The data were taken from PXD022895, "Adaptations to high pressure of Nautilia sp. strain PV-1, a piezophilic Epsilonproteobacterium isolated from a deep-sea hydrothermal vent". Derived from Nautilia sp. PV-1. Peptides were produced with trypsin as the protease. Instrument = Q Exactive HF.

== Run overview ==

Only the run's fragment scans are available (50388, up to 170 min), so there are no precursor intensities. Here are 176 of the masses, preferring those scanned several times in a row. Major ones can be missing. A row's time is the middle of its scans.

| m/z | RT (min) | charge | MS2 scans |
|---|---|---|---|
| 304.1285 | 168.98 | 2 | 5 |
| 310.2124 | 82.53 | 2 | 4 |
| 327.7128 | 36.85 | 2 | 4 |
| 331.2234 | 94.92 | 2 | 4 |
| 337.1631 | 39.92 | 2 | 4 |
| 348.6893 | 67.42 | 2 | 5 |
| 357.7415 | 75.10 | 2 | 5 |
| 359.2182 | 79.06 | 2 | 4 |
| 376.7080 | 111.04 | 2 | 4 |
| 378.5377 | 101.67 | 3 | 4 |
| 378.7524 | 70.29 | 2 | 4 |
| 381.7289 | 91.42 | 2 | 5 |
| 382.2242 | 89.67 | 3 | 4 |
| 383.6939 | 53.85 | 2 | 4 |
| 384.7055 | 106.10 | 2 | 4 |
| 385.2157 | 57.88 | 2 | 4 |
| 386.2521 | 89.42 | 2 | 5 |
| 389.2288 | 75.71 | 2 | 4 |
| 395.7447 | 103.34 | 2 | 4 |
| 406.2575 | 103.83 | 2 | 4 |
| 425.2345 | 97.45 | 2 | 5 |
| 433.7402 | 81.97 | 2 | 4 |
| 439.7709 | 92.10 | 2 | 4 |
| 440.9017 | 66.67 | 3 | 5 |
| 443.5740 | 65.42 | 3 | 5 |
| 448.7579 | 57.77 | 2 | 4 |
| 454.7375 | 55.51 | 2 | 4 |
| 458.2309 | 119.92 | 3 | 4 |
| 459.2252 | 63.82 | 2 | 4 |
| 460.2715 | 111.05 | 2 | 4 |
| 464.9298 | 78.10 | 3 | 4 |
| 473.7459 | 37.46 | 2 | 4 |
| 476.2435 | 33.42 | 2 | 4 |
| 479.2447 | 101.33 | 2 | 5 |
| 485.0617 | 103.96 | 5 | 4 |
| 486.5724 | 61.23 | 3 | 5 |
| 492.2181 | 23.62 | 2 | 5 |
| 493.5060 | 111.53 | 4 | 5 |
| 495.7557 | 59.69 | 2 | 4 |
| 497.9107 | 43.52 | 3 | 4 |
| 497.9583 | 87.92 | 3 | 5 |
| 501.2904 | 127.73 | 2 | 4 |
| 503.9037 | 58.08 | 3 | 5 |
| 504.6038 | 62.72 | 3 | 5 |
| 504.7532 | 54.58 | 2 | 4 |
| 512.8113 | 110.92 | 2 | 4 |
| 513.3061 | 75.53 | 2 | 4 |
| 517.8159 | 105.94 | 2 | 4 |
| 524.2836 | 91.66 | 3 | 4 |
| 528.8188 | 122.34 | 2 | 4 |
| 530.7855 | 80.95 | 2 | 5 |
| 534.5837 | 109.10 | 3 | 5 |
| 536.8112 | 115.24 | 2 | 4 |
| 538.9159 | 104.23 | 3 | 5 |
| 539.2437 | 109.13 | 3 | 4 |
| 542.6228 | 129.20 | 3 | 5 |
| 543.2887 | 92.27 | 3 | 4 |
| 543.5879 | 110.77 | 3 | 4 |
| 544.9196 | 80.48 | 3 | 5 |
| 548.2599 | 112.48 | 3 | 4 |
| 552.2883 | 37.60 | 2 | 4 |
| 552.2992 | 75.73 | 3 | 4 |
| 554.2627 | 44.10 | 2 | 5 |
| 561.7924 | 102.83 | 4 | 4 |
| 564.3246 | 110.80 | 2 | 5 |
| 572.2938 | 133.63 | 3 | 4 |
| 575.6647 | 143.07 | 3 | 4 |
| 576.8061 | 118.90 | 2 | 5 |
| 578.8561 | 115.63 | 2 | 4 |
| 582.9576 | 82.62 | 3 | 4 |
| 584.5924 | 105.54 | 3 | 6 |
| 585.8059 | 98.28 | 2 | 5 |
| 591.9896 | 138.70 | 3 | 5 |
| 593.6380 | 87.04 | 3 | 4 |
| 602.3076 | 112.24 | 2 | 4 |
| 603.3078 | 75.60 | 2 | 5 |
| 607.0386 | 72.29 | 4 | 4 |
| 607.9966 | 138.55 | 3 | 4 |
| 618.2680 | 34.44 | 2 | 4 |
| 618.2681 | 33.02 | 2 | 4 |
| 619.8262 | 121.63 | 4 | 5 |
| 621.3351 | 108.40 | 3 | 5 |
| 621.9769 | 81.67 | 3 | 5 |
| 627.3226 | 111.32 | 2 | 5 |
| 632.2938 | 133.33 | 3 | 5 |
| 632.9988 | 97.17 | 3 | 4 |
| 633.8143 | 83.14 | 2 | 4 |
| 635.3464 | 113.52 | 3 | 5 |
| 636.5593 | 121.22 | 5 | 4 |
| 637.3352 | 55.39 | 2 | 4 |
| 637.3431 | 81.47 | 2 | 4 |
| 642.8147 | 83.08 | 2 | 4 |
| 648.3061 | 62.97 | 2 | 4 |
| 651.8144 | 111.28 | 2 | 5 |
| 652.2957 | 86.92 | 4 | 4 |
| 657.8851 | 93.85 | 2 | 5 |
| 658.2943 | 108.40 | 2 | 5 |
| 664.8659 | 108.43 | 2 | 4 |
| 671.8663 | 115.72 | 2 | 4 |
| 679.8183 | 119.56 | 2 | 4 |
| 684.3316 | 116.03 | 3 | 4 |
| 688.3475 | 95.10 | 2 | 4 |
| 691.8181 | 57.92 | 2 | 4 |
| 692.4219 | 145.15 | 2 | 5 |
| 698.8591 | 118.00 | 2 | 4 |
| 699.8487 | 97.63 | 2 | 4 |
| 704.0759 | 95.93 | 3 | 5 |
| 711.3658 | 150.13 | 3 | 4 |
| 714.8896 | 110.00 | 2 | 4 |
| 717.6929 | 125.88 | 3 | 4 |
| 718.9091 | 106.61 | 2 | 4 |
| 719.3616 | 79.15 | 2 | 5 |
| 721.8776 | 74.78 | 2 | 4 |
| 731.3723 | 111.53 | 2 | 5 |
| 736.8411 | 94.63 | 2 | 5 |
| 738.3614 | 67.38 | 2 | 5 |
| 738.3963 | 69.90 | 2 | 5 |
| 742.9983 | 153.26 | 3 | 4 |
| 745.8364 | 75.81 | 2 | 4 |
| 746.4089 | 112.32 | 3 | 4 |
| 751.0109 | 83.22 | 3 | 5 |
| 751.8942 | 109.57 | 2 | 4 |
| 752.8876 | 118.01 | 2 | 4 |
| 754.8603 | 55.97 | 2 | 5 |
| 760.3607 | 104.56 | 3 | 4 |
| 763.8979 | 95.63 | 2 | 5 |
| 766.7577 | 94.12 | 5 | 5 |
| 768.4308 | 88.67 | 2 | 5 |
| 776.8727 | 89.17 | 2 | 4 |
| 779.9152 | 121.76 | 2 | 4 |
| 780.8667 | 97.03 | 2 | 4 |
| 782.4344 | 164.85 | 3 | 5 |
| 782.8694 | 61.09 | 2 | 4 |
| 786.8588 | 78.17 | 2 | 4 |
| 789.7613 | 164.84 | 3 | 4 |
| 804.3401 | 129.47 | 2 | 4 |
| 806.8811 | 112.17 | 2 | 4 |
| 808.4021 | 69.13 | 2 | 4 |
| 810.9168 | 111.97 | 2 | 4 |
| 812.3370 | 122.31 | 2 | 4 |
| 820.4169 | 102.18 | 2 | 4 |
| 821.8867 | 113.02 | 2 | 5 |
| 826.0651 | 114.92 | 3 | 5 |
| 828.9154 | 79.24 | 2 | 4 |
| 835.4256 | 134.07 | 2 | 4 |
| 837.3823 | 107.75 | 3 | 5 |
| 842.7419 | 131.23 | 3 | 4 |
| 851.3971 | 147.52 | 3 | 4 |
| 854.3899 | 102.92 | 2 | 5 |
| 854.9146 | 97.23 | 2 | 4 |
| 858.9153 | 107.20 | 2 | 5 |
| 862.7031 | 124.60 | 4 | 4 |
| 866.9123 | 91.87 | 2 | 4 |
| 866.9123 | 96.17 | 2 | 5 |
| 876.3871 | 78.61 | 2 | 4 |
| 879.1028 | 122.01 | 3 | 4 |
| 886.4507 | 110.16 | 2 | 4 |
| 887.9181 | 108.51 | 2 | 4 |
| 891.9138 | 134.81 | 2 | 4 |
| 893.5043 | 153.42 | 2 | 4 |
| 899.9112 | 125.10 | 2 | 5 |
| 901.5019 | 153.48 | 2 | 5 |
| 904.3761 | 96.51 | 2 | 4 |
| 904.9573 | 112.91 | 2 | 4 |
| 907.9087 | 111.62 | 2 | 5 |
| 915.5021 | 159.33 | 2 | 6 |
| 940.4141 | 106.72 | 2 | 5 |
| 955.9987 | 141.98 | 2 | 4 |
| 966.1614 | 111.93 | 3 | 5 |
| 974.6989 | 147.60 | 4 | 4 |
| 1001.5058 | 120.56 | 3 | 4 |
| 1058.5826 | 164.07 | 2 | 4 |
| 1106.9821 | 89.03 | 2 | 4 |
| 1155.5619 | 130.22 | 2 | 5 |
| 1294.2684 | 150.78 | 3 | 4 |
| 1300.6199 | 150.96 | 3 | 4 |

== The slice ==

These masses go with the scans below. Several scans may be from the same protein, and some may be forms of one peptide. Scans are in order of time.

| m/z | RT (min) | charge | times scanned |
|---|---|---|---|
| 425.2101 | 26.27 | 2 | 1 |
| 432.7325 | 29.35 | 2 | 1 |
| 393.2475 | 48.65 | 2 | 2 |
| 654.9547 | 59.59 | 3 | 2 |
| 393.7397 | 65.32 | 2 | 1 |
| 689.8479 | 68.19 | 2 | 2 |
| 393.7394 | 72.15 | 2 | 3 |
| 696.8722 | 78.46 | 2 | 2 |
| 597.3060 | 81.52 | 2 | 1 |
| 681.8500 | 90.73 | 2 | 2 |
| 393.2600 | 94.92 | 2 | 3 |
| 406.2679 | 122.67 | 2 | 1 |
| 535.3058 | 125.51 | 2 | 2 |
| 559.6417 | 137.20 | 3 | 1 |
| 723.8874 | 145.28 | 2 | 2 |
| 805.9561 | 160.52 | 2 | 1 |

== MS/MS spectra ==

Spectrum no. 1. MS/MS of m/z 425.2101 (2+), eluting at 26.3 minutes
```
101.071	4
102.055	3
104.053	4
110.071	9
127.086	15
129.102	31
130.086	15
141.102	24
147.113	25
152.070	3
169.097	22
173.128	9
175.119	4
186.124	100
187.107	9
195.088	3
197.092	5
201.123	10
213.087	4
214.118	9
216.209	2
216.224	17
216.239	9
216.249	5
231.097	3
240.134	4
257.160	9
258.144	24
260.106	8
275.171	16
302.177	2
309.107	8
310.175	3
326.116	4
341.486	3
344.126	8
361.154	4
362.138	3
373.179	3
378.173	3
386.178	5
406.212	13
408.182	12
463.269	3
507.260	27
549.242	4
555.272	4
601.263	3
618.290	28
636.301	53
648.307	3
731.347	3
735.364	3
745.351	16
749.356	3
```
Suggested sequence: NVETMQK 99%
Explained peaks:
101.07 imm(Q)
102.06 imm(E)
104.05 imm(M)
129.10 y(1)-H2O
130.09 y(1)-NH3
147.11 y(1)
186.12 a(2)
197.09 b(2)-NH3
213.09 internal-ET-H2O
214.12 b(2)
231.10 internal-ET
257.16 y(2)-H2O
258.14 y(2)-NH3
260.11 internal-MQ
275.17 y(2)
344.13 internal-ETM-H2O
361.15 internal-TMQ
362.14 internal-ETM
406.21 y(3)
507.26 y(4)
618.29 y(5)-H2O
636.30 y(5)
735.36 y(6)

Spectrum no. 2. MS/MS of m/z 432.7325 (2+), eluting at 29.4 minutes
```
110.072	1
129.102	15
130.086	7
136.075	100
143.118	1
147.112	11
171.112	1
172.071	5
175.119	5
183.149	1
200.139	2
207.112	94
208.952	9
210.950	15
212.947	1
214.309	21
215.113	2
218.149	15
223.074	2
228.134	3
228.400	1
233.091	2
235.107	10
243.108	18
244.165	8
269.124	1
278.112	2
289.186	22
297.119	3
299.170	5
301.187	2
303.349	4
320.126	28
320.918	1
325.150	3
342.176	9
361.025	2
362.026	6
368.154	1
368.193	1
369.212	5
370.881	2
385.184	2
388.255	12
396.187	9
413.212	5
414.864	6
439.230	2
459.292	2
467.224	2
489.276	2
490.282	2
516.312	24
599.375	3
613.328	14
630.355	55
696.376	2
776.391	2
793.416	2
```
Suggested sequence: AYNGAVAAK 99%
Explained peaks:
129.10 y(1)-H2O
130.09 y(1)-NH3
136.08 imm(Y)
143.12 internal-AV-CO
147.11 y(1)
171.11 internal-AV
172.07 internal-NG
200.14 y(2)-H2O
207.11 a(2)
218.15 y(2)
228.13 internal-GAV
235.11 b(2)
243.11 internal-NGA
278.11 internal-YN
289.19 y(3)
299.17 internal-GAVA
342.18 internal-NGAV
388.26 y(4)
459.29 y(5)
516.31 y(6)
613.33 y(7)-NH3
630.36 y(7)
776.39 y(8)-NH3
793.42 y(8)

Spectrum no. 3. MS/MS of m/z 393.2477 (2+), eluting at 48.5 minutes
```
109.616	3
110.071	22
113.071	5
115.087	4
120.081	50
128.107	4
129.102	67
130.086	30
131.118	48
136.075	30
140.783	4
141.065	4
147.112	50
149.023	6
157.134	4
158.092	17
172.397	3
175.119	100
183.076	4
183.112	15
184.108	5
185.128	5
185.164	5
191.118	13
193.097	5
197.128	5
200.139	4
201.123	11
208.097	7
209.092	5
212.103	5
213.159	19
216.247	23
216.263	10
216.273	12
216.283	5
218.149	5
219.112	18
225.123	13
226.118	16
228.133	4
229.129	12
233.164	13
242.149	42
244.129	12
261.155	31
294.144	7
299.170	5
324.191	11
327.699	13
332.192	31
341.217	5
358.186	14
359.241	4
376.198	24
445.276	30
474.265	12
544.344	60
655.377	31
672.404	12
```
Suggested sequence: LQVIANK 99%
Explained peaks:
129.10 y(1)-H2O
130.09 y(1)-NH3
147.11 y(1)
225.12 b(2)-NH3
242.15 b(2)
244.13 y(2)-NH3
261.16 y(2)
299.17 internal-IAN
324.19 b(3)-NH3
332.19 y(3)
341.22 b(3)
445.28 y(4)
544.34 y(5)
655.38 y(6)-NH3
672.40 y(6)

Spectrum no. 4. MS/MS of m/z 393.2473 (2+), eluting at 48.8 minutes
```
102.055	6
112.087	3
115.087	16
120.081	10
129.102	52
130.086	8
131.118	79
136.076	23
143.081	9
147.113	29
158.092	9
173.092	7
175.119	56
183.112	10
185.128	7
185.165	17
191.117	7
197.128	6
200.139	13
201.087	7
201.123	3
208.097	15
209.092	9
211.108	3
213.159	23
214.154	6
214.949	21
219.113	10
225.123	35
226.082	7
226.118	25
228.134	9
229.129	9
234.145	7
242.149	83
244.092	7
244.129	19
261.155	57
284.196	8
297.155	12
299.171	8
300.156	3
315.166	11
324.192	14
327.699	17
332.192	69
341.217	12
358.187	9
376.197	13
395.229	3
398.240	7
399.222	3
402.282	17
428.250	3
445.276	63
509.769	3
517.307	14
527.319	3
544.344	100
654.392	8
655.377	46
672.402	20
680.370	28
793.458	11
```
Same precursor as scan 3 and at about the same time. Recurring here: that scan's b(2), b(3), y(1), y(2), y(3), y(4), y(5) and y(6).
Suggested sequence: LQVIANK 99%
Explained peaks:
129.10 y(1)-H2O
130.09 y(1)-NH3
147.11 y(1)
185.13 internal-IA
185.17 internal-VI-CO
200.14 internal-QV-CO
213.16 internal-VI
214.15 a(2)
225.12 b(2)-NH3
228.13 internal-QV
242.15 b(2)
244.13 y(2)-NH3
261.16 y(2)
284.20 internal-VIA
299.17 internal-IAN
315.17 y(3)-NH3
324.19 b(3)-NH3
332.19 y(3)
341.22 b(3)
398.24 internal-VIAN
428.25 y(4)-NH3
445.28 y(4)
527.32 y(5)-NH3
544.34 y(5)
655.38 y(6)-NH3
672.40 y(6)

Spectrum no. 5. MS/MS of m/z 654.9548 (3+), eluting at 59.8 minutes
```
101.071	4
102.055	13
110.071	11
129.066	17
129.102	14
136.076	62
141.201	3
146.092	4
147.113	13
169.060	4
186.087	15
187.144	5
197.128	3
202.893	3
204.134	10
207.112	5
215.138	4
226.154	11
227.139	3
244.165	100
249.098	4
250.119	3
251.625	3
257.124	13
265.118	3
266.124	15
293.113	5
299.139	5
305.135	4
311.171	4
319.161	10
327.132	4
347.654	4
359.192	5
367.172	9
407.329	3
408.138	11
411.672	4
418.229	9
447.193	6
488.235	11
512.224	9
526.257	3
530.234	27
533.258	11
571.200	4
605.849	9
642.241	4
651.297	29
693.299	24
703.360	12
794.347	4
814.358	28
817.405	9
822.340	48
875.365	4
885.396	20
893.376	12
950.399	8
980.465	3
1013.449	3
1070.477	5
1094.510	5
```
Suggested sequence: not identified

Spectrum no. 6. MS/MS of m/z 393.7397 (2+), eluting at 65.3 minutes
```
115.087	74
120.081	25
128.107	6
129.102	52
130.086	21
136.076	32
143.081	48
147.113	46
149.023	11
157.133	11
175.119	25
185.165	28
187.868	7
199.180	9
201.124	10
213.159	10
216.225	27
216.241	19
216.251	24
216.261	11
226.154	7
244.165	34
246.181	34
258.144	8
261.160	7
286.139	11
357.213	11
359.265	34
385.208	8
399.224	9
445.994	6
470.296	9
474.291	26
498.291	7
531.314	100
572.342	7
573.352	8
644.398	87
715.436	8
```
Suggested sequence: AAIGDLVK 99%
Explained peaks:
115.09 a(2)
129.10 y(1)-H2O
130.09 y(1)-NH3
143.08 b(2)
147.11 y(1)
185.17 internal-LV-CO
213.16 internal-LV
246.18 y(2)
286.14 internal-IGD
359.27 y(3)
385.21 internal-GDLV
399.22 internal-IGDL
474.29 y(4)
531.31 y(5)
644.40 y(6)
715.44 y(7)

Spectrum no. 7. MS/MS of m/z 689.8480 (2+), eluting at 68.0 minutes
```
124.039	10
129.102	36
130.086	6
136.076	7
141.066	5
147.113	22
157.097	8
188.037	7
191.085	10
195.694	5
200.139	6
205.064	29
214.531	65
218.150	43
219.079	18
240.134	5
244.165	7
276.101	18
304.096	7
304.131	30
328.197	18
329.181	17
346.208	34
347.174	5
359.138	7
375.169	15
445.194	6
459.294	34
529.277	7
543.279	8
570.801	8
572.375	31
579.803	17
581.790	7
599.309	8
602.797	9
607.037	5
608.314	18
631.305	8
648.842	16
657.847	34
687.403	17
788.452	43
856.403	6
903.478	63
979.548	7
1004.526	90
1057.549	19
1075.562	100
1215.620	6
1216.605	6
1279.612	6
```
Suggested sequence: VGM(+15.99)ATDTDLLQAK 99%
Explained peaks:
129.10 a(2)
130.09 y(1)-NH3
147.11 y(1)
157.10 b(2)
191.09 internal-M(+15.99)A-CO
200.14 y(2)-H2O
205.06 internal-GM(+15.99)
218.15 y(2)
219.08 internal-M(+15.99)A
240.13 b(3)-CH4SO
276.10 internal-GM(+15.99)A
304.13 b(3)
328.20 y(3)-H2O
329.18 y(3)-NH3
346.21 y(3)
347.17 a(4)
375.17 b(4)
445.19 internal-DTDL
459.29 y(4)
529.28 y(10)-H2O++
572.38 y(5)
602.80 y(11)-H2O++
631.31 y(12)-H2O++
657.85 prec-CH4SO++
687.40 y(6)
788.45 y(7)
856.40 b(9)-CH4SO
903.48 y(8)
1004.53 y(9)
1057.55 y(10)-H2O
1075.56 y(10)
1215.62 y(12)-CH4SO
1279.61 y(12)

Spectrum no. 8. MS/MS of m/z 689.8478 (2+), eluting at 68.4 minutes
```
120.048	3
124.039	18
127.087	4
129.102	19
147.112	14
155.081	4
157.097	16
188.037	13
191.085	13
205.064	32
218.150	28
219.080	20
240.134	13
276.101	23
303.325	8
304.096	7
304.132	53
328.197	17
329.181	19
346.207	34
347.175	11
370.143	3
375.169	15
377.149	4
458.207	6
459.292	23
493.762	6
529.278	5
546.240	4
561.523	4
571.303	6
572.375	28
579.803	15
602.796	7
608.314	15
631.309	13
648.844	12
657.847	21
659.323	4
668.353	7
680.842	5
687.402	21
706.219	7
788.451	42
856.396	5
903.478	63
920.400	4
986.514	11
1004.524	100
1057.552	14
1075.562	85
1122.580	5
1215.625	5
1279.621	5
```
The same precursor as scan 7 and at about the same time. Recurring here: that scan's y(4), y(5), y(6), y(7), y(8), y(9), y(10) and y(12).
Suggested sequence: VGM(+15.99)ATDTDLLQAK 99%
Explained peaks:
129.10 a(2)
147.11 y(1)
157.10 b(2)
191.09 internal-M(+15.99)A-CO
205.06 internal-GM(+15.99)
218.15 y(2)
219.08 internal-M(+15.99)A
240.13 b(3)-CH4SO
276.10 internal-GM(+15.99)A
304.13 b(3)
328.20 y(3)-H2O
329.18 y(3)-NH3
346.21 y(3)
347.18 a(4)
375.17 b(4)
377.15 internal-GM(+15.99)AT
458.21 b(5)-H2O
459.29 y(4)
493.76 y(9)-H2O++
529.28 y(10)-H2O++
572.38 y(5)
602.80 y(11)-H2O++
631.31 y(12)-H2O++
657.85 prec-CH4SO++
680.84 prec-H2O++
687.40 y(6)
788.45 y(7)
903.48 y(8)
920.40 b(9)
986.51 y(9)-H2O
1004.52 y(9)
1057.55 y(10)-H2O
1075.56 y(10)
1215.63 y(12)-CH4SO
1279.62 y(12)

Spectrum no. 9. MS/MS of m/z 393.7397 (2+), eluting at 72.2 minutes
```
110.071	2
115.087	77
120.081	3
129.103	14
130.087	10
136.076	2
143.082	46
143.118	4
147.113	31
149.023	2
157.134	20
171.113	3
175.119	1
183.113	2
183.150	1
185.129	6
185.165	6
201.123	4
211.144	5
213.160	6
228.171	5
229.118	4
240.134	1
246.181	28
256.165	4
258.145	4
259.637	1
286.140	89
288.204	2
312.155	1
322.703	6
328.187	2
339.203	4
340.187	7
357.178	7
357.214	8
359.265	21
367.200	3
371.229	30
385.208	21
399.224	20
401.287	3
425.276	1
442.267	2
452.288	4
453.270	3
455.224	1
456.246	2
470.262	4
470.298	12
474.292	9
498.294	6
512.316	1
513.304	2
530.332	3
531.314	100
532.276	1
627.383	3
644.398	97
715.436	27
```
Same precursor as scan 6, but 7 min later. Shared peaks include scan 6's b(2), y(1), y(2), y(3), y(4), y(5), y(6) and y(7).
Suggested sequence: AAIGDLVK 99%
Explained peaks:
115.09 a(2)
129.10 y(1)-H2O
130.09 y(1)-NH3
143.08 b(2)
143.12 internal-IG-CO
147.11 y(1)
157.13 internal-AI-CO
171.11 internal-IG
185.13 internal-AI
185.17 internal-LV-CO
201.12 internal-DL-CO
213.16 internal-LV
228.17 a(3)
229.12 internal-DL
246.18 y(2)
256.17 b(3)
286.14 internal-IGD
322.70 y(6)++
328.19 internal-DLV
357.18 internal-AIGD
359.27 y(3)
385.21 internal-GDLV
399.22 internal-IGDL
474.29 y(4)
513.30 y(5)-H2O
531.31 y(5)
644.40 y(6)
715.44 y(7)

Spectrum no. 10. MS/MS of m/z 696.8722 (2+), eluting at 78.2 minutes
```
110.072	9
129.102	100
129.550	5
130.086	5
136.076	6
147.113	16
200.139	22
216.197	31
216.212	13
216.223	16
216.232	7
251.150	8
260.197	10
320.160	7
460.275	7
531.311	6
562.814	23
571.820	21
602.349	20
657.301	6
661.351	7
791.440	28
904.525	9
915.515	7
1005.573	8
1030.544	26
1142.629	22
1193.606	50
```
Suggested sequence: AKYDEALAAAELK 99%
Explained peaks:
129.10 y(1)-H2O
130.09 y(1)-NH3
136.08 imm(Y)
147.11 y(1)
200.14 b(2)
260.20 y(2)
460.28 y(4)
531.31 y(5)
602.35 y(6)
661.35 y(12)++
915.52 y(9)
1030.54 y(10)
1193.61 y(11)
Looks chimeric with: LHHTLPAFITSR, 2+, precursor 696.89. Ions: b(2) 251.15, y(7) 791.44, y(8) 904.53, y(9) 1005.57, y(10) 1142.63

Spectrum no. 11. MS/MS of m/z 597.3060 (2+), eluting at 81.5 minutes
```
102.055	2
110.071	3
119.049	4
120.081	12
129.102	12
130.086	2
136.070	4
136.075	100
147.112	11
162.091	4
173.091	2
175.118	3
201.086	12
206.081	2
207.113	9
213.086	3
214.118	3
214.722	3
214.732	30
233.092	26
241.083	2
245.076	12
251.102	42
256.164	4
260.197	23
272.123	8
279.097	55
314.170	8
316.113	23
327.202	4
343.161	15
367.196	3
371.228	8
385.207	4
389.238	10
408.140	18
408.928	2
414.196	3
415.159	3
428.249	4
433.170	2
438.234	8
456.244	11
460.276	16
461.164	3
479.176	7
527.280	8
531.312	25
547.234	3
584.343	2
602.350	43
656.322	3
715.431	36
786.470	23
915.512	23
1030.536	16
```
Relative to scan 10, the neutral mass is about 199.13 Da lighter. The peaks in common include scan 10's y(1), y(2), y(4), y(5), y(6), y(9) and y(10).
Suggested sequence: YDEALAAAELK 99%
Explained peaks:
102.06 imm(E)
129.10 y(1)-H2O
130.09 y(1)-NH3
136.08 imm(Y)
147.11 y(1)
173.09 internal-EA-CO
201.09 internal-EA
214.12 internal-AAA
245.08 internal-DE
251.10 a(2)
256.16 internal-ALA
260.20 y(2)
272.12 internal-AAE
279.10 b(2)
314.17 internal-EAL
316.11 internal-DEA
327.20 internal-ALAA
343.16 internal-AAAE
371.23 y(3)-H2O
385.21 internal-EALA
389.24 y(3)
408.14 b(3)
460.28 y(4)
461.16 b(4)-H2O
479.18 b(4)
531.31 y(5)
584.34 y(6)-H2O
602.35 y(6)
715.43 y(7)
786.47 y(8)
915.51 y(9)
1030.54 y(10)

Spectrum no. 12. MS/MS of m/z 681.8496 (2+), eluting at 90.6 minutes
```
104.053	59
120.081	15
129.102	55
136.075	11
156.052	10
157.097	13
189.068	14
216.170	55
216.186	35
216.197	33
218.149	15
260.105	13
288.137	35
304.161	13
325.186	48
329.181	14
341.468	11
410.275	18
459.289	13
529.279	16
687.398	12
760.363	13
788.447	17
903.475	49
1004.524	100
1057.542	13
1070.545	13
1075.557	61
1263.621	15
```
Relative to scan 8, this peptide measures about 16.00 Da lighter. The peaks in common include scan 8's b(2), y(2), y(4), y(6), y(7), y(8), y(9) and y(10). Moved by the same mass: that scan's b(3) to 288.14, y(12) to 1263.62.
Suggested sequence: VGMATDTDLLQAK 99%
Explained peaks:
104.05 imm(M)
129.10 a(2)
157.10 b(2)
189.07 internal-GM
218.15 y(2)
260.11 internal-GMA
288.14 b(3)
329.18 y(3)-NH3
459.29 y(4)
529.28 y(10)-H2O++
687.40 y(6)
788.45 y(7)
903.48 y(8)
1004.52 y(9)
1057.54 y(10)-H2O
1075.56 y(10)
1263.62 y(12)

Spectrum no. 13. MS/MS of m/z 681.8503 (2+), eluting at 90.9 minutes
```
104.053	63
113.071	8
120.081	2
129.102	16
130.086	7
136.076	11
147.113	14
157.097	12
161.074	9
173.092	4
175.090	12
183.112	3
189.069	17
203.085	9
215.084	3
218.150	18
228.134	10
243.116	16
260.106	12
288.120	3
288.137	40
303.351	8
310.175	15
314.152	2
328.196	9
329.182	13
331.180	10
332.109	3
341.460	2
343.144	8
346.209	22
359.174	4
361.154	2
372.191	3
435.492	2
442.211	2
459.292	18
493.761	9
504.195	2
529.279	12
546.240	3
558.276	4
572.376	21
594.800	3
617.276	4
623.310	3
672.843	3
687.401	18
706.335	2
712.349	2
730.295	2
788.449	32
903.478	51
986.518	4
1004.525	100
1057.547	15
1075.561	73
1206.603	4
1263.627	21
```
The same precursor as scan 12 and at about the same time. Shared peaks include that scan's y(2), y(4), y(6), y(7), y(8), y(9), y(10) and y(12).
Suggested sequence: VGMATDTDLLQAK 99%
Explained peaks:
104.05 imm(M)
129.10 a(2)
130.09 y(1)-NH3
147.11 y(1)
157.10 b(2)
161.07 internal-GM-CO
173.09 internal-AT
175.09 internal-MA-CO
189.07 internal-GM
203.09 internal-MA
218.15 y(2)
260.11 internal-GMA
288.12 internal-ATD
288.14 b(3)
328.20 y(3)-H2O
329.18 y(3)-NH3
331.18 a(4)
332.11 internal-DTD
346.21 y(3)
359.17 b(4)
361.15 internal-GMAT
442.21 b(5)-H2O
459.29 y(4)
493.76 y(9)-H2O++
529.28 y(10)-H2O++
572.38 y(5)
594.80 y(11)-H2O++
623.31 y(12)-H2O++
672.84 prec-H2O++
687.40 y(6)
788.45 y(7)
903.48 y(8)
986.52 y(9)-H2O
1004.53 y(9)
1057.55 y(10)-H2O
1075.56 y(10)
1206.60 y(11)
1263.63 y(12)

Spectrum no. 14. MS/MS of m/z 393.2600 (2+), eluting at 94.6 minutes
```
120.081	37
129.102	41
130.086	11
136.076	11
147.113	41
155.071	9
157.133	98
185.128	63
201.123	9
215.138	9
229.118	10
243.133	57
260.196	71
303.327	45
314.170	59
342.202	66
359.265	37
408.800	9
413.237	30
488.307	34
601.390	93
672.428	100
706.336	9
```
Suggested sequence: LAIEVLK 99%
Explained peaks:
129.10 y(1)-H2O
130.09 y(1)-NH3
147.11 y(1)
157.13 a(2)
185.13 b(2)
201.12 internal-EV-CO
215.14 internal-IE-CO
229.12 internal-EV
243.13 internal-IE
260.20 y(2)
314.17 internal-AIE
342.20 internal-IEV
359.27 y(3)
413.24 internal-AIEV
488.31 y(4)
601.39 y(5)
672.43 y(6)

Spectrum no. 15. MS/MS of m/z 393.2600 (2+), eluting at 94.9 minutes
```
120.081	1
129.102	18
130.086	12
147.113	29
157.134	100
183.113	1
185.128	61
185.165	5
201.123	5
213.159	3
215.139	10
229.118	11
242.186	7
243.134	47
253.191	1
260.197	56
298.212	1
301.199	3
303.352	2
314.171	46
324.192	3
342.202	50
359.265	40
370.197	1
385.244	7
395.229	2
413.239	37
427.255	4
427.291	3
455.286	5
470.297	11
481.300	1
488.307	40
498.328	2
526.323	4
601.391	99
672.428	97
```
The same precursor as scan 14 and at about the same time. The peaks in common include that scan's b(2), y(1), y(2), y(3), y(4), y(5) and y(6).
Suggested sequence: LAIEVLK 99%
Explained peaks:
129.10 y(1)-H2O
130.09 y(1)-NH3
147.11 y(1)
157.13 a(2)
185.13 b(2)
185.17 internal-VL-CO
201.12 internal-EV-CO
213.16 internal-VL
215.14 internal-IE-CO
229.12 internal-EV
242.19 y(2)-H2O
243.13 internal-IE
260.20 y(2)
298.21 b(3)
301.20 y(5)++
314.17 internal-AIE
324.19 internal-IEV-H2O
342.20 internal-IEV
359.27 y(3)
413.24 internal-AIEV
427.26 b(4)
455.29 internal-IEVL
470.30 y(4)-H2O
488.31 y(4)
498.33 a(5)
526.32 b(5)
601.39 y(5)
672.43 y(6)

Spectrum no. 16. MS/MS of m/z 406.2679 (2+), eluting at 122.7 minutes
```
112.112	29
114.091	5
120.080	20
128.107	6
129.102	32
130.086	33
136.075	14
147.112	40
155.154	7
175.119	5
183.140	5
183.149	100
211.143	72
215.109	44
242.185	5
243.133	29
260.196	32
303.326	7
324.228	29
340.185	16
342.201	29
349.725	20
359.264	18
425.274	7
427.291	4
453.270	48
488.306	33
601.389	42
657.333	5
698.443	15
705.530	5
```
Suggested sequence: unidentified

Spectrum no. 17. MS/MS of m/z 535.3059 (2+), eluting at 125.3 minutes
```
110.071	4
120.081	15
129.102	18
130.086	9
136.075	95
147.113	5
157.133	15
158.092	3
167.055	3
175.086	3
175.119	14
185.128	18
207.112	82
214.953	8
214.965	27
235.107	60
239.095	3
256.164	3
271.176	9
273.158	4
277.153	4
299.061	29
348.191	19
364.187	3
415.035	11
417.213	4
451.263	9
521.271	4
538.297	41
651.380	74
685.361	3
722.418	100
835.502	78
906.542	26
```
Suggested sequence: YALALSYLR 99%
Explained peaks:
136.08 imm(Y)
157.13 internal-AL-CO
158.09 y(1)-NH3
175.12 y(1)
185.13 internal-AL
207.11 a(2)
235.11 b(2)
256.16 internal-ALA
271.18 y(2)-NH3
277.15 internal-YL
348.19 b(3)
364.19 internal-LSY
451.26 y(3)
521.27 y(4)-NH3
538.30 y(4)
651.38 y(5)
722.42 y(6)
835.50 y(7)
906.54 y(8)

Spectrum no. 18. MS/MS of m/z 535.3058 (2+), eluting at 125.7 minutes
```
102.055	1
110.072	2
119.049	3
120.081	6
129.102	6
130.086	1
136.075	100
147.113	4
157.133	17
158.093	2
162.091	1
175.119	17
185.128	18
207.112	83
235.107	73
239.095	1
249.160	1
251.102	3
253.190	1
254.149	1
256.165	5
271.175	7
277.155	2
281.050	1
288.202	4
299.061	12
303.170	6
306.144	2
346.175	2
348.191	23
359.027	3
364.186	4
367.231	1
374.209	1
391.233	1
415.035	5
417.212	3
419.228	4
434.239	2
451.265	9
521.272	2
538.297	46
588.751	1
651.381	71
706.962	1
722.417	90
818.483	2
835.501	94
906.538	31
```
The same precursor as scan 17 and at about the same time. The peaks in common include that scan's b(3), y(1), y(3), y(4), y(5), y(6), y(7) and y(8).
Suggested sequence: YALALSYLR 99%
Explained peaks:
136.08 imm(Y)
157.13 internal-AL-CO
158.09 y(1)-NH3
175.12 y(1)
185.13 internal-AL
207.11 a(2)
235.11 b(2)
249.16 internal-YL-CO
251.10 internal-SY
256.17 internal-ALA
271.18 y(2)-NH3
277.16 internal-YL
288.20 y(2)
346.18 internal-LSY-H2O
348.19 b(3)
364.19 internal-LSY
391.23 a(4)
419.23 b(4)
434.24 y(3)-NH3
451.27 y(3)
521.27 y(4)-NH3
538.30 y(4)
651.38 y(5)
722.42 y(6)
818.48 y(7)-NH3
835.50 y(7)
906.54 y(8)

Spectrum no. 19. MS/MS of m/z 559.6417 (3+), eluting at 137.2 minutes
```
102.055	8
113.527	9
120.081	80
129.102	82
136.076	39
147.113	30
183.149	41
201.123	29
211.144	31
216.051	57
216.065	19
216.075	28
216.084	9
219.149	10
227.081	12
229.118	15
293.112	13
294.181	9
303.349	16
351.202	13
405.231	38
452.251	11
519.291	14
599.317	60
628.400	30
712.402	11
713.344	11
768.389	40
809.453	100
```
Suggested sequence: TKFVYEVPIFTGFK at M+1 99%
Explained peaks:
102.06 imm(E)
120.08 imm(F)
129.10 y(1)-H2O
136.08 imm(Y)
147.11 y(1)
183.15 internal-PI-CO
201.12 internal-EV-CO
211.14 internal-PI
229.12 internal-EV
293.11 internal-YE
294.18 y(2)
351.20 y(3)
405.23 y(7)++
452.25 y(4)
519.29 y(9)++
599.32 y(5)
712.40 y(6)
768.39 b(6)
809.45 y(7)

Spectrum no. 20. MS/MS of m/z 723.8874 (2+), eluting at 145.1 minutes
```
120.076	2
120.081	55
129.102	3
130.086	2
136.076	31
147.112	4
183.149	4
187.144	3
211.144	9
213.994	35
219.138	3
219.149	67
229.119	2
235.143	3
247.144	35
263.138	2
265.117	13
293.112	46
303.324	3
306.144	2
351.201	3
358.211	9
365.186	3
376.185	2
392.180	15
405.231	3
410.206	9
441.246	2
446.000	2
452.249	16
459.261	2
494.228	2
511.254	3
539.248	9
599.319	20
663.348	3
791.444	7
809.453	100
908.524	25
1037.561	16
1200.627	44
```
Suggested sequence: FVYEVPIFTGFK 99%
Explained peaks:
120.08 imm(F)
129.10 y(1)-H2O
130.09 y(1)-NH3
136.08 imm(Y)
147.11 y(1)
183.15 internal-PI-CO
211.14 internal-PI
219.15 a(2)
229.12 internal-EV
235.14 internal-VY-CO
247.14 b(2)
263.14 internal-VY
265.12 internal-YE-CO
293.11 internal-YE
306.14 internal-FTG
351.20 y(3)
358.21 internal-PIF
392.18 internal-VYE
405.23 y(7)++
410.21 b(3)
452.25 y(4)
459.26 internal-PIFT
511.25 a(4)
539.25 b(4)
599.32 y(5)
663.35 internal-PIFTGF
791.44 y(7)-H2O
809.45 y(7)
908.52 y(8)
1037.56 y(9)
1200.63 y(10)

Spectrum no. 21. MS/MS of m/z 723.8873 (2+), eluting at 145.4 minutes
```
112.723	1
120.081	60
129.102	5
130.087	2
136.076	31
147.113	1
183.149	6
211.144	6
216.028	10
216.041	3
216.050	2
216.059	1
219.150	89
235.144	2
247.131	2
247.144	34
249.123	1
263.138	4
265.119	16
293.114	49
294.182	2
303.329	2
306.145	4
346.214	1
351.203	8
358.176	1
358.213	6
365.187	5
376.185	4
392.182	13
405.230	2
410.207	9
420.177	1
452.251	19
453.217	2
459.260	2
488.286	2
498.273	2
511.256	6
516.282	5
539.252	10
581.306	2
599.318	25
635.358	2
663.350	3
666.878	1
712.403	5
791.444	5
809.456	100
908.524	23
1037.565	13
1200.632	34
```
The same precursor as scan 20 and at about the same time. Shared peaks include that scan's y(3), y(4), y(5), y(7), y(7)++, y(8), y(9) and y(10).
Suggested sequence: FVYEVPIFTGFK 99%
Explained peaks:
120.08 imm(F)
129.10 y(1)-H2O
130.09 y(1)-NH3
136.08 imm(Y)
147.11 y(1)
183.15 internal-PI-CO
211.14 internal-PI
219.15 a(2)
235.14 internal-VY-CO
247.14 b(2)
249.12 internal-FT
263.14 internal-VY
265.12 internal-YE-CO
293.11 internal-YE
294.18 y(2)
306.15 internal-FTG
351.20 y(3)
358.21 internal-PIF
392.18 internal-VYE
405.23 y(7)++
410.21 b(3)
452.25 y(4)
453.22 internal-FTGF
459.26 internal-PIFT
511.26 a(4)
516.28 internal-PIFTG
539.25 b(4)
581.31 y(5)-H2O
599.32 y(5)
663.35 internal-PIFTGF
712.40 y(6)
791.44 y(7)-H2O
809.46 y(7)
908.52 y(8)
1037.57 y(9)
1200.63 y(10)

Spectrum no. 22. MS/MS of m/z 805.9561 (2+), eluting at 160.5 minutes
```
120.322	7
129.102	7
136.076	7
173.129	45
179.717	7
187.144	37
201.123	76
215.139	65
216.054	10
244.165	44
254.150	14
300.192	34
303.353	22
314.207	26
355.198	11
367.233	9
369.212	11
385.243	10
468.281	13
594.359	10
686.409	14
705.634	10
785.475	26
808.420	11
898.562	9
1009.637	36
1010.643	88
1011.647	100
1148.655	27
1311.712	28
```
Suggested sequence: SLVYSYIVSLLEPK 99%
Explained peaks:
129.10 y(1)-H2O
136.08 imm(Y)
173.13 a(2)
201.12 b(2)
244.17 y(2)
300.19 b(3)
314.21 internal-SLL
355.20 y(3)-H2O
468.28 y(4)-H2O
686.41 y(6)
785.48 y(7)
808.42 b(7)-H2O
898.56 y(8)
1148.66 y(10)
1311.71 y(11)

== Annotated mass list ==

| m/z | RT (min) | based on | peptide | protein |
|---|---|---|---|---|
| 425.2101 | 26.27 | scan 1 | NVETMQK | Outer membrane efflux protein (B9L644) |
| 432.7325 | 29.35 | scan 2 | AYNGAVAAK | Outer membrane efflux protein (B9L644) |
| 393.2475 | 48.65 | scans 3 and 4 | LQVIANK | Outer membrane efflux protein (B9L644) |
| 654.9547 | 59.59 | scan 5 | unlabelled | - |
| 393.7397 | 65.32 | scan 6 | AAIGDLVK | Outer membrane efflux protein (B9L644) |
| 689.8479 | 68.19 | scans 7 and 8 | VGM(+15.99)ATDTDLLQAK | Outer membrane efflux protein (B9L644) |
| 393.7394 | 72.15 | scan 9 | AAIGDLVK | Outer membrane efflux protein (B9L644) |
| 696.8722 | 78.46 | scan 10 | AKYDEALAAAELK | Outer membrane efflux protein (B9L644) |
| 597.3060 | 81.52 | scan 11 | YDEALAAAELK | Outer membrane efflux protein (B9L644) |
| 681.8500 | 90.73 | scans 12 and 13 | VGMATDTDLLQAK | Outer membrane efflux protein (B9L644) |
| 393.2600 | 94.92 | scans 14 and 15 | LAIEVLK | Outer membrane efflux protein (B9L644) |
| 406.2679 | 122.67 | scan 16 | unlabelled | - |
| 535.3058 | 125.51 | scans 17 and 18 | YALALSYLR | Outer membrane efflux protein (B9L644) |
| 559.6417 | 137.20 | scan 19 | TKFVYEVPIFTGFK at M+1 | Outer membrane efflux protein (B9L644) |
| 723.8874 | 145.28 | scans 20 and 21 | FVYEVPIFTGFK | Outer membrane efflux protein (B9L644) |
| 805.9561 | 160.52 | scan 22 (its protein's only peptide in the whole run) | SLVYSYIVSLLEPK | Signal transduction protein (B9L7C6) (rests on one peptide) |

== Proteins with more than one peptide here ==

- Scans 1, 2, 3, 4, 6, 7, 8, 9, 10, 11, 12, 13, 14, 15, 17, 18, 19, 20 and 21: 11 peptides of Outer membrane efflux protein (NAMH_1440, B9L644, Nautilia profundicola). These scans cover residues 128-141, 151-157, 167-182, 208-220, 237-245, 289-295 and 437-457 of its 460 residues.